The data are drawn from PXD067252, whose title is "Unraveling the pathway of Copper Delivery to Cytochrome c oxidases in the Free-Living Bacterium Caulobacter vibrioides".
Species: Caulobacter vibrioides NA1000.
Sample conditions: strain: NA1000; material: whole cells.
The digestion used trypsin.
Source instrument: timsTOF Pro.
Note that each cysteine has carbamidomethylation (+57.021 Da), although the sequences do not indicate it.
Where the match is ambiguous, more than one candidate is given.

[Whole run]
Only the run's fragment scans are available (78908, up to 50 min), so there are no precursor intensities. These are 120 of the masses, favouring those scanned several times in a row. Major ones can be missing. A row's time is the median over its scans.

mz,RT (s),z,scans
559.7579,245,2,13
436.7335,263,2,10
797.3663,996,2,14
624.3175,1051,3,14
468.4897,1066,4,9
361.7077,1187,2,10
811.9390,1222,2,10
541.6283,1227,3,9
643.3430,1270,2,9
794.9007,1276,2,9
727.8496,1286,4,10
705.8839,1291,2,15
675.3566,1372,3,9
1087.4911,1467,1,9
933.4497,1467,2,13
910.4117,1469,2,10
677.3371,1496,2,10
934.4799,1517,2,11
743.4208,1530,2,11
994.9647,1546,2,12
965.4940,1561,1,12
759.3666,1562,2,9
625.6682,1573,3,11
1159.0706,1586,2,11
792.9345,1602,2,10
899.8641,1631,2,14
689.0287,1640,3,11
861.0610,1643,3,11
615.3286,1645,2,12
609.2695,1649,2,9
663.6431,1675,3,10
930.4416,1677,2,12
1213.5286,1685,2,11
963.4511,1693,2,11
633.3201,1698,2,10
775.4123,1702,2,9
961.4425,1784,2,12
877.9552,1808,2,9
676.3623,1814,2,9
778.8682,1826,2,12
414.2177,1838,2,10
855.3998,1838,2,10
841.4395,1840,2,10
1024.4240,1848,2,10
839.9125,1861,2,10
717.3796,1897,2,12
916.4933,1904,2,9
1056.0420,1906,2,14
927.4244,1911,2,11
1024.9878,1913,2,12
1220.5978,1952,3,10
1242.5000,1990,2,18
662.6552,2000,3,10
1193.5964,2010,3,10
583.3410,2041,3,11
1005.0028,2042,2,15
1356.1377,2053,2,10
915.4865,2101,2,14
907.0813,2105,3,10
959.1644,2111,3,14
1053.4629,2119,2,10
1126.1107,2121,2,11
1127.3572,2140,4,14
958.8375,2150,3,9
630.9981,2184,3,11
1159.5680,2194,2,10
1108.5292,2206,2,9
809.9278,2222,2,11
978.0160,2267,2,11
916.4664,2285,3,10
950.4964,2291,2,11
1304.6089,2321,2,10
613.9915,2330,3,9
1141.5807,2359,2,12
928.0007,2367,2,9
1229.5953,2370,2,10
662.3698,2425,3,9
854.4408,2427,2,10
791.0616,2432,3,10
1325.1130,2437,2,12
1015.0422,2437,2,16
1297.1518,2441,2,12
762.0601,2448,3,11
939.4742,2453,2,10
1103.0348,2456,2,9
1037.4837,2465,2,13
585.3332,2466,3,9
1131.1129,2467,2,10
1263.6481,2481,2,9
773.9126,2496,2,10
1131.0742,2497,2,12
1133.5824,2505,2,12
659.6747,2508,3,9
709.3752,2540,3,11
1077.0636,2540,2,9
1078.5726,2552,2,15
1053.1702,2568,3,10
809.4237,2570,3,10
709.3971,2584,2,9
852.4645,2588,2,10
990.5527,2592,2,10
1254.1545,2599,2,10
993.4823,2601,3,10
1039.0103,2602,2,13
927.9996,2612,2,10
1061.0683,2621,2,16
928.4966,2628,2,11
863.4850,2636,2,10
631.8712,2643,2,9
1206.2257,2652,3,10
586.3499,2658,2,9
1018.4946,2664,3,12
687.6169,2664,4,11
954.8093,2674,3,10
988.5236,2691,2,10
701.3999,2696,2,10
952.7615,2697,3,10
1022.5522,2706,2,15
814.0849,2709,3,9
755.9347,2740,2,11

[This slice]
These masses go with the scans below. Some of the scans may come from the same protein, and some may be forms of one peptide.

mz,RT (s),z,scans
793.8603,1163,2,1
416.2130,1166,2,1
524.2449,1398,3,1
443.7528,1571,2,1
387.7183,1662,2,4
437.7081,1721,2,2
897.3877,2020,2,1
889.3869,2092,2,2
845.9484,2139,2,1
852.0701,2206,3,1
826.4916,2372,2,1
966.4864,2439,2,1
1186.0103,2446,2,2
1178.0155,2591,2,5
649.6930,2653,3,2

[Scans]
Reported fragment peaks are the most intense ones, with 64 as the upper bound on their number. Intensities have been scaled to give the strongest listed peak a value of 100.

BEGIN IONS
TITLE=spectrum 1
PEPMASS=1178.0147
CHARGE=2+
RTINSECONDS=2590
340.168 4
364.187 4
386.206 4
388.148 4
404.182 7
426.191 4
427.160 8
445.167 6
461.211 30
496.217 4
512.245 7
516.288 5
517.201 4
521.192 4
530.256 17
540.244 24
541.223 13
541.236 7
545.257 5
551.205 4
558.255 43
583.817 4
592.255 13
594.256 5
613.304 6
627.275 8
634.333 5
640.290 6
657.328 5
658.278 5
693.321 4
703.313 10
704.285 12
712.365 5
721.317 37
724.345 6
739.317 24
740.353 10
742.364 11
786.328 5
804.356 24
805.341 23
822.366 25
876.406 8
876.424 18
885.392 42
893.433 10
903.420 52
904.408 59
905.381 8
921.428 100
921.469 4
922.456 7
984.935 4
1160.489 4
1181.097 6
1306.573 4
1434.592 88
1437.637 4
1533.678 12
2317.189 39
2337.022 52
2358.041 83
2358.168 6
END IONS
Putative peptide: GDNTGIYTVPAGCYFFMGDNR
Assignment confidence: 99%
Fragment ions: y3 (404.182) | y4 (461.211) | y5 (592.255) | y6 (739.317) | y12 (1434.592) | y13 (1533.678) | b4 (388.148) | b5 (445.167) | b6 (558.255) | b7 (721.317) | b8 (822.366) | b9 (921.428) | b13 (1306.573) | b5-H2O (427.160) | b6-H2O (540.244) | b6-NH3 (541.223) | b7-H2O (703.313) | b7-NH3 (704.285) | b8-H2O (804.356) | b8-NH3 (805.341) | b9-H2O (903.420) | b9-NH3 (904.408) | a6 (530.256) | a7 (693.321) | a9 (893.433) | int. YTV (364.187) | int. NTGI (386.206)

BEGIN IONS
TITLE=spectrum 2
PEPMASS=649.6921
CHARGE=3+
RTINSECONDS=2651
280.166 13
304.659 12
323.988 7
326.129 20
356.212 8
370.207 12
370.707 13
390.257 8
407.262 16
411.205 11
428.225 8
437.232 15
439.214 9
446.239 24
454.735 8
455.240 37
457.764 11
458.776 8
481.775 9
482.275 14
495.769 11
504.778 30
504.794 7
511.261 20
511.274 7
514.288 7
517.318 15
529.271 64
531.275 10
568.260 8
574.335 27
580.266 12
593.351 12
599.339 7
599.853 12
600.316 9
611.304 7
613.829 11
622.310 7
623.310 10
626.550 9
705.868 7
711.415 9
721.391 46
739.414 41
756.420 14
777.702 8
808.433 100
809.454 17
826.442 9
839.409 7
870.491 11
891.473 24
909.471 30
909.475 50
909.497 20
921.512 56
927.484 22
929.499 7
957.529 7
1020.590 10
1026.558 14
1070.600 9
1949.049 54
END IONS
Putative peptide: RGDVTPISTVLSFGQLTR
Assignment confidence: 99%
Fragment ions: y4 (517.318) | y5 (574.335) | y6 (721.391) | y7 (808.433) | y8 (921.512) | y9 (1020.590) | b4 (428.225) | b5 (529.271) | b7 (739.414) | b7 2+ (370.207) | b8 (826.442) | b9 (927.484) | b10 (1026.558) | b12 2+ (613.829) | b4-NH3 (411.205) | b5-H2O (511.261) | b6-H2O 2+ (304.659) | b9-H2O (909.475) | b9-H2O 2+ (455.240) | b10-H2O 2+ (504.778) | a7 (711.415) | int. FGQL (446.239)
Probably mixed in: MGHIELASPVAHIWFLK, charge 3, m/z 650.35; its peaks: b3 (326.129) | y3 (407.262) | b4 (439.214) | b8 (839.409)

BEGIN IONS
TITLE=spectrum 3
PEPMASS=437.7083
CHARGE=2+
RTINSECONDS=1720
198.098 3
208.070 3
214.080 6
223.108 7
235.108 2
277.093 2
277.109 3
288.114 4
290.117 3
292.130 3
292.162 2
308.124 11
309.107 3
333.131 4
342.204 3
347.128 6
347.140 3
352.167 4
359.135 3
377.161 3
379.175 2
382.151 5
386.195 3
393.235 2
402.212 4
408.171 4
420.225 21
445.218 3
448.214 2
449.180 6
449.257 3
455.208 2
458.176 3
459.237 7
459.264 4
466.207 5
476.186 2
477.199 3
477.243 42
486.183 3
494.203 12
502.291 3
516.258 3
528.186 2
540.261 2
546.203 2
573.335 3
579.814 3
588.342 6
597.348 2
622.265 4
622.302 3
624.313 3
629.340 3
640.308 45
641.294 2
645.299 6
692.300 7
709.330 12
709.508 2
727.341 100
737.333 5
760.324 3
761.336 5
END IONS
Putative peptide: FSYGWSK
Assignment confidence: 99%
Fragment ions: y3 (420.225) | y4 (477.243) | y5 (640.308) | y6 (727.341) | b2 (235.108) | y3-H2O (402.212) | y4-H2O (459.237) | y5-H2O (622.302) | y6-H2O (709.330) | int. SYG (308.124) | int. SYGW (494.203)

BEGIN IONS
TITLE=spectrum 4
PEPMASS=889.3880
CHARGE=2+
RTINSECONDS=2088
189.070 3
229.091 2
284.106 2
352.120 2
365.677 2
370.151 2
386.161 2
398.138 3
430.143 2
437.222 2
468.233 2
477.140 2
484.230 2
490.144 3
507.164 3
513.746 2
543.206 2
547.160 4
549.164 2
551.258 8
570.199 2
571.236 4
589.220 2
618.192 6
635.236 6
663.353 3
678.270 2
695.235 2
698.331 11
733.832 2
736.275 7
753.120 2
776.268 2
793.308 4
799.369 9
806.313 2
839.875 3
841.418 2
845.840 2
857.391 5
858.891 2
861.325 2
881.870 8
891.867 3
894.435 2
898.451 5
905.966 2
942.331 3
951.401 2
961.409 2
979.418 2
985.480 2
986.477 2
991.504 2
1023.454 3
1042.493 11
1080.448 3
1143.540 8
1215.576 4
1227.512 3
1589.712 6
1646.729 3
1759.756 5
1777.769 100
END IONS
Putative peptide: MGGNM(ox)GATGSVTFNFDR
Assignment confidence: 99%
Fragment ions: y3 (437.222) | y4 (551.258) | y5 (698.331) | y6 (799.369) | y7 (898.451) | y8 (985.480) | y9 (1042.493) | y10 (1143.540) | y15 (1589.712) | y16 (1646.729) | b2 (189.070) | b5 (507.164) | b7 (635.236) | b8 (736.275) | b9 (793.308) | b12 (1080.448) | b13 (1227.512) | y8-H2O 2+ (484.230) | b5-NH3 (490.144) | b6-NH3 (547.160) | b7-CH4SO (571.236) | b7-NH3 (618.192) | b9-NH3 (776.268) | parent-CH4SO 2+ (857.391) | parent (1777.769) | y8 13C (986.477)

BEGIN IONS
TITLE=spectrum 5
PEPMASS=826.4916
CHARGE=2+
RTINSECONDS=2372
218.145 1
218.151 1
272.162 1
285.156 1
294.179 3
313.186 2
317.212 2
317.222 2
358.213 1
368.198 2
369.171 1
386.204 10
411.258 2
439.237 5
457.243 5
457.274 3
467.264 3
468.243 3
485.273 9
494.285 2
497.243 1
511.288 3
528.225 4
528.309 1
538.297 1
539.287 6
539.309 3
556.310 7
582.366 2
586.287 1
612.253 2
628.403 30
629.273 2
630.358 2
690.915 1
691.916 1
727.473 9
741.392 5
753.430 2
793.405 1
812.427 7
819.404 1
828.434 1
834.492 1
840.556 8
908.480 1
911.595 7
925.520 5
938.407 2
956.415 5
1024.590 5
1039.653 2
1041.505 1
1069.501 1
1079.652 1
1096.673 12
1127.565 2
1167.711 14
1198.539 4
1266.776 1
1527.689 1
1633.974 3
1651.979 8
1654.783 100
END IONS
Putative peptide: TAVNVAGQALVPTLVAK
Assignment confidence: 99%
Fragment ions: y2 (218.151) | y3 (317.222) | y6 (628.403) | y7 (727.473) | y8 (840.556) | y9 (911.595) | y10 (1039.653) | y11 (1096.673) | y12 (1167.711) | y13 (1266.776) | y14 2+ (690.915) | b3 (272.162) | b4 (386.204) | b5 (485.273) | b6 (556.310) | b8 (741.392) | b9 (812.427) | b10 (925.520) | y11-NH3 (1079.652) | b4-H2O (368.198) | b5-H2O (467.264) | b5-NH3 (468.243) | b6-H2O (538.297) | b6-NH3 (539.287) | b10-NH3 (908.480) | parent (1651.979) | int. AVN (285.156) | int. VNV (313.186) | int. LVPT (411.258)

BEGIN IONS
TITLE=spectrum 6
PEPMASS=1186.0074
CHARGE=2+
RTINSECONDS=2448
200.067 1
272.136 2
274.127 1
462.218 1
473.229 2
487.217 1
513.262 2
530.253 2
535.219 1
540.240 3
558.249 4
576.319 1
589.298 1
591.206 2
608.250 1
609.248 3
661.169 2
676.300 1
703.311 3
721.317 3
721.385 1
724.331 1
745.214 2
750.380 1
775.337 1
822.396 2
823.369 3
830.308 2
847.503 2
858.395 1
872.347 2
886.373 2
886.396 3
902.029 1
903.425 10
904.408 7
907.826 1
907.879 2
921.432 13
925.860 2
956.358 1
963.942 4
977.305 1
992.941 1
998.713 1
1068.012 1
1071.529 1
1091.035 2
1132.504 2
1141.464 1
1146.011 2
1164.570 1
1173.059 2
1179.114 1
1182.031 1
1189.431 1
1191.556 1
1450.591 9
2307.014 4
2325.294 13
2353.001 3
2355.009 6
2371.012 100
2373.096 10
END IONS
Against scan 1, the neutral mass is about 15.99 Da heavier. Recurring here: that scan's b6, b7 and b9. Shifted by that mass: that scan's y5 to 608.250, y12 to 1450.591.
Putative peptide: GDNTGIYTVPAGCYFFM(ox)GDNR
Assignment confidence: 90%
Fragment ions: y5 (608.250) | y12 (1450.591) | y13 2+ (775.337) | y16 2+ (963.942) | b6 (558.249) | b7 (721.317) | b9 (921.432) | y2-NH3 (272.136) | b6-H2O (540.240) | b7-H2O (703.311) | b9-H2O (903.425) | b9-NH3 (904.408) | b11-H2O (1071.529) | parent (2371.012)

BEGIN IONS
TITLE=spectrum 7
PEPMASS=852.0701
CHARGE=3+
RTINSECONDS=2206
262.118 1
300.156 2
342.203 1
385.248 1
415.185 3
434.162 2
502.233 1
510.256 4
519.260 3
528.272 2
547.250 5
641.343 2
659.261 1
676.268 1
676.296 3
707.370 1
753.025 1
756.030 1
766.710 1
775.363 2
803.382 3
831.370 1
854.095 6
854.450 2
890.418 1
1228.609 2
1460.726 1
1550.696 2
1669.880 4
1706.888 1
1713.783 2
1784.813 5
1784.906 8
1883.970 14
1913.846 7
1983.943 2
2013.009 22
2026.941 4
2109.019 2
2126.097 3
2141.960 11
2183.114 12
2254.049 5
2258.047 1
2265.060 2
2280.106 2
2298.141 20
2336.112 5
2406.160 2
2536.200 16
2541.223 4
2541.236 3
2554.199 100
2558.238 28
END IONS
Putative peptide: EGILDLEAYNRPGSHADAAFHAAE
Assignment confidence: 90%
Fragment ions: y8 (831.370) | y15 (1550.696) | y16 (1713.783) | y17 (1784.813) | y18 (1913.846) | y19 (2026.941) | y20 (2141.960) | b3 (300.156) | b5 (528.272) | b6 (641.343) | b21 (2265.060) | b22 (2336.112) | b5-H2O (510.256) | parent (2554.199)

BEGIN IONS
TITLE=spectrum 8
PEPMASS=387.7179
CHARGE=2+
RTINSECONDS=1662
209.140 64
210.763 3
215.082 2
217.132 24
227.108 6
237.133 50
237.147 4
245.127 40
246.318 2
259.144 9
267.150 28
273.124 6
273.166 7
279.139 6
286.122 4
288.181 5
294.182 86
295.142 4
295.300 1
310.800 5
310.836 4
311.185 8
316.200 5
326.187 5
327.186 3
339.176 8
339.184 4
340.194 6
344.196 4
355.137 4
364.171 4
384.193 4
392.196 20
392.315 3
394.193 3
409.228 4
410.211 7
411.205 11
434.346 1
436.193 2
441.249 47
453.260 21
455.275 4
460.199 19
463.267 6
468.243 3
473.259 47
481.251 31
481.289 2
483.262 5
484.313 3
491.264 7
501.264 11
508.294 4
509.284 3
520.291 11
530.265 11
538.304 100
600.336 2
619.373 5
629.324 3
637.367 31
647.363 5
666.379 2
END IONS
Putative peptide: AGHSKFK
Assignment confidence: 50%
Fragment ions: y2 (294.182) | b5 (481.251) | a5 (453.260)

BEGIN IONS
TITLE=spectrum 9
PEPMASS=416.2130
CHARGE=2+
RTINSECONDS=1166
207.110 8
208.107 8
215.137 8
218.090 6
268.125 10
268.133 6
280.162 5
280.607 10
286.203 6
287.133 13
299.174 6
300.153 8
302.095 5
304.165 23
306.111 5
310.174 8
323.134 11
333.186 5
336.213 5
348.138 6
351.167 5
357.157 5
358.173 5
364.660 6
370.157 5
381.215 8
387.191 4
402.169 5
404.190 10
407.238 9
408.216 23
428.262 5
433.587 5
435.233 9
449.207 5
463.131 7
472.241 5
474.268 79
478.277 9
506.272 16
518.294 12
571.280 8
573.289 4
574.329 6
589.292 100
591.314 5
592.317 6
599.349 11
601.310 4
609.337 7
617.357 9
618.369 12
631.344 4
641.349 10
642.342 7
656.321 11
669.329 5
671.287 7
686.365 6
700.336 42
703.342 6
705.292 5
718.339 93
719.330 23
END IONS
Putative peptide: LEDGLER
Assignment confidence: 95%
Fragment ions: y2 (304.165) | y4 (474.268) | y5 (589.292) | y6 (718.339) | y2-NH3 (287.133) | y5-H2O (571.280) | y6-H2O (700.336) | a2 (215.137)

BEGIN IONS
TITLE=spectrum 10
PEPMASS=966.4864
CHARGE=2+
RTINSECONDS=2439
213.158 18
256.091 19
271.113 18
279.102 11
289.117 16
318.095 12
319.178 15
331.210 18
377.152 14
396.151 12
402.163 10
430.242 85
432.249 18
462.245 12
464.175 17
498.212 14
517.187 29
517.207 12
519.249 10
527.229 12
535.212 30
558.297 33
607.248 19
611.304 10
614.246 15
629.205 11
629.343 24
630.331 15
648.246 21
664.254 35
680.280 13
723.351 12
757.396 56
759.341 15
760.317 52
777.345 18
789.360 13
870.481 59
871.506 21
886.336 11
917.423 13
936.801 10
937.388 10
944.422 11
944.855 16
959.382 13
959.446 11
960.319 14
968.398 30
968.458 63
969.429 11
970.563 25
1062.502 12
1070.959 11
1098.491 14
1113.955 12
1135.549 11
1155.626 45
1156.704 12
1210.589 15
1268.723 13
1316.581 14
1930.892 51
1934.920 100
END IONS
Putative peptide: FDNSAEIWVLQAQPASR
Assignment confidence: 99%
Fragment ions: y4 (430.242) | y5 (558.297) | y6 (629.343) | y7 (757.396) | y8 (870.481) | y10 (1155.626) | y11 (1268.723) | b3 (377.152) | b4 (464.175) | b5 (535.212) | b6 (664.254) | b7 (777.345) | b9 (1062.502) | b5-H2O (517.207) | b7-H2O (759.341) | b7-NH3 (760.317) | int. NSAE (402.163)

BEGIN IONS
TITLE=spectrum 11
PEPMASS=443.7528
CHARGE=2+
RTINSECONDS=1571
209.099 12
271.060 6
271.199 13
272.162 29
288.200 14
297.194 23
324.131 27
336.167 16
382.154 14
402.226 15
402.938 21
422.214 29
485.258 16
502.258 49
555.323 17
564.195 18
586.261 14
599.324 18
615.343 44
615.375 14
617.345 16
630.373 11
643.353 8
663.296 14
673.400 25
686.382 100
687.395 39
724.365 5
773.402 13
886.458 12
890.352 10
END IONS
Putative peptide: SLALTEPR
Assignment confidence: 98%
Fragment ions: y4 (502.258) | y6 (686.382) | b3 (272.162) | b6 (615.343)

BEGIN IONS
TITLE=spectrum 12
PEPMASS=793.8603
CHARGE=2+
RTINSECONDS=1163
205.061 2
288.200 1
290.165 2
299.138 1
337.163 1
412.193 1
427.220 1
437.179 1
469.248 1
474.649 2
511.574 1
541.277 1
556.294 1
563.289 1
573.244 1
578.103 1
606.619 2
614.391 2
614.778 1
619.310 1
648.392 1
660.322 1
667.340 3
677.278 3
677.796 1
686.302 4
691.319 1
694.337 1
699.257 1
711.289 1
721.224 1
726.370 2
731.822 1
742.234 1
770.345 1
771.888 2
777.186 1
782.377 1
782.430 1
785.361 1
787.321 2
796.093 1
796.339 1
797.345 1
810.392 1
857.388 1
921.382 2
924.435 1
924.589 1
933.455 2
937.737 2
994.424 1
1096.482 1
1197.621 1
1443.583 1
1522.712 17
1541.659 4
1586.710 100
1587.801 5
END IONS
Putative peptide: KSQM(ox)GDAADYSEIR
Assignment confidence: 90%
Fragment ions: y2 (288.200) | y5 (667.340) | y6 (782.377) | y8 (924.435) | y10 (1096.482) | y12 2+ (686.302) | y12-H2O 2+ (677.278) | y12-NH3 2+ (677.796) | parent-NH3 2+ (785.361) | parent (1586.710)

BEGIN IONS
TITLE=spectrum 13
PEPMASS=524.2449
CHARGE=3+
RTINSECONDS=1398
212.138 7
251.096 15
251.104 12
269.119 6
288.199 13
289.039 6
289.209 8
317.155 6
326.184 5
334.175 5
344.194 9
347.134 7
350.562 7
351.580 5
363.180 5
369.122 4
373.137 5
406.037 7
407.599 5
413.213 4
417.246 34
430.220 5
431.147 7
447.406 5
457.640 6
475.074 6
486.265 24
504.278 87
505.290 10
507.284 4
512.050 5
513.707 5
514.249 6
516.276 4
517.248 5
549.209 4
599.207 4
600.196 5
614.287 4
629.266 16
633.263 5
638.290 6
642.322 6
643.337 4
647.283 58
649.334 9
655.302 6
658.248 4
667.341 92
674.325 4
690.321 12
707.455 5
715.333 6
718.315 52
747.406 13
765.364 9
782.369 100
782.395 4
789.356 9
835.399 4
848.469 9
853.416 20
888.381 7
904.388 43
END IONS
Putative peptide: KSQMGDAADYSEIR
Assignment confidence: 99%
Fragment ions: y3 (417.246) | y4 (504.278) | y5 (667.341) | y5 2+ (334.175) | y6 (782.369) | b3 (344.194) | b6 (647.283) | b7 (718.315) | b8 (789.356) | b9 (904.388) | y4-H2O (486.265) | y5-H2O (649.334) | y7-H2O (835.399) | b3-H2O (326.184) | b5-H2O (514.249) | b6-H2O (629.266) | b12-H2O 2+ (633.263) | a7 (690.321) | int. YS (251.104) | int. DAAD (373.137)

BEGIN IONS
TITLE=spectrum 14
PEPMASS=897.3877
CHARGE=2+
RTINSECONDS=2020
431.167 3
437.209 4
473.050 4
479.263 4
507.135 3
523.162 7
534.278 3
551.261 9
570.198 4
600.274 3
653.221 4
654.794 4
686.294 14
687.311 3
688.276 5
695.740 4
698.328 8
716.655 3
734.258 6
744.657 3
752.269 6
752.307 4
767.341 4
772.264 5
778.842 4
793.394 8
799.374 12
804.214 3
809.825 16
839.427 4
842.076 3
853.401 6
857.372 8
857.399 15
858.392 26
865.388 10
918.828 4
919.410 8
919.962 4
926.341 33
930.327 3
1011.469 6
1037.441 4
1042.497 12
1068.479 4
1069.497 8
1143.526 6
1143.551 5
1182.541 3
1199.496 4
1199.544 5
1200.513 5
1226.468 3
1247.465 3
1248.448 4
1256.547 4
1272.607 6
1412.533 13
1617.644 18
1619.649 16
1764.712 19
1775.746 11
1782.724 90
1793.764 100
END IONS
Against scan 4, this peptide measures about 16.00 Da heavier. Shared peaks include scan 4's y4, y5, y6, y9 and y10. Moved by the same mass: scan 4's b5 to 523.162, b8 to 752.269.
Putative peptide: M(ox)GGNM(ox)GATGSVTFNFDR
Assignment confidence: 90%
Fragment ions: y3 (437.209) | y4 (551.261) | y5 (698.328) | y6 (799.374) | y9 (1042.497) | y10 (1143.551) | b5 (523.162) | b8 (752.269) | b16 (1619.649) | b8-CH4SO (688.276) | b8-H2O (734.258) | b13-NH3 (1226.468) | parent-CH4SO 2+ (865.388) | parent (1793.764)

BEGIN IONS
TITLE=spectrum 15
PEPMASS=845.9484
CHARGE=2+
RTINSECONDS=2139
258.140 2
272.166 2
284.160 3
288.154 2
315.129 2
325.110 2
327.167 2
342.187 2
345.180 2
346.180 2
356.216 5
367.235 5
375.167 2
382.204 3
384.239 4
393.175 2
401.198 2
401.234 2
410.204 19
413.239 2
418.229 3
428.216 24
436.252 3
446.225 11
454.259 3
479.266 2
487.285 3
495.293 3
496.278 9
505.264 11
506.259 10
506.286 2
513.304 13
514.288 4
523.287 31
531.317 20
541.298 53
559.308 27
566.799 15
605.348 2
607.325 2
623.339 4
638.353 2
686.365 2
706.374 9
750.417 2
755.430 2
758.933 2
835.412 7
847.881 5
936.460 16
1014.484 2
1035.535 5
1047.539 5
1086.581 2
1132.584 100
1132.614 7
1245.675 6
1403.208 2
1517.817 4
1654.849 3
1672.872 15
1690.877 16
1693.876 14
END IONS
Putative peptide: SSIGTLPVTETVTETR
Assignment confidence: 99%
Fragment ions: y4 (506.259) | y6 (706.374) | y7 (835.412) | y8 (936.460) | y9 (1035.535) | y10 (1132.584) | y10 2+ (566.799) | y11 (1245.675) | y11 2+ (623.339) | b3 (288.154) | b4 (345.180) | b5 (446.225) | b6 (559.308) | b8 (755.430) | b11 (1086.581) | b4-H2O (327.167) | b5-H2O (428.216) | b6-H2O (541.298) | b7-H2O (638.353) | a5 (418.229) | a6 (531.317) | parent (1690.877)

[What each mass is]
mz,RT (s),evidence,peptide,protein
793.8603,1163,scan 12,KSQM(ox)GDAADYSEIR,CCNA_03352
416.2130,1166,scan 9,LEDGLER,DUF1697 domain-containing protein (A0A0H3C982)
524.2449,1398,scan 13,KSQMGDAADYSEIR,CCNA_03352
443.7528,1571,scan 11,SLALTEPR,Rhamnosyl transferase (A0A0H3C6Z5)
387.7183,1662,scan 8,AGHSKFK (only a guess),"CCNA_03352, if the peptide is right"
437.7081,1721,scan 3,FSYGWSK,Signal peptidase I (A0A0H3C8K1)
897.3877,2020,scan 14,M(ox)GGNM(ox)GATGSVTFNFDR,CCNA_03352
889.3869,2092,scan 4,MGGNM(ox)GATGSVTFNFDR,CCNA_03352
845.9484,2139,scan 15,SSIGTLPVTETVTETR,Proton/sodium-glutamate symport protein (A0A0H3C8S5)
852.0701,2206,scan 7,EGILDLEAYNRPGSHADAAFHAAE,Proton/sodium-glutamate symport protein (A0A0H3C8S5)
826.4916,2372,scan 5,TAVNVAGQALVPTLVAK,Proton/sodium-glutamate symport protein (A0A0H3C8S5)
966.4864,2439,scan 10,FDNSAEIWVLQAQPASR,DUF4908 domain-containing protein (A0A0H3C730)
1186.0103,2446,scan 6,GDNTGIYTVPAGCYFFM(ox)GDNR,Signal peptidase I (A0A0H3C8K1)
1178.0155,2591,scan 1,GDNTGIYTVPAGCYFFMGDNR,Signal peptidase I (A0A0H3C8K1)
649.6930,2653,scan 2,RGDVTPISTVLSFGQLTR,Rhamnosyl transferase (A0A0H3C6Z5)

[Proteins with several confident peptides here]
- Scans 1, 3 and 6: 2 peptides of Signal peptidase I (CCNA_01629, A0A0H3C8K1). These scans cover residues 67-73 and 180-200 of its 281 residues.
- Scans 2 and 11: 2 peptides of Rhamnosyl transferase (CCNA_00497, A0A0H3C6Z5). These scans cover residues 68-75 and 150-167 of its 308 residues.
- Scans 4, 12, 13 and 14: 2 peptides of Probable transcriptional regulatory protein CCNA_03352 (CCNA_03352, B8H462). These scans cover residues 72-85 and 119-135 of its 251 residues. Scan 8 may belong here too.
- Scans 5, 7 and 15: 3 peptides of Proton/sodium-glutamate symport protein (CCNA_01161, A0A0H3C8S5). These scans cover residues 291-306, 407-423 and 425-448 of its 448 residues.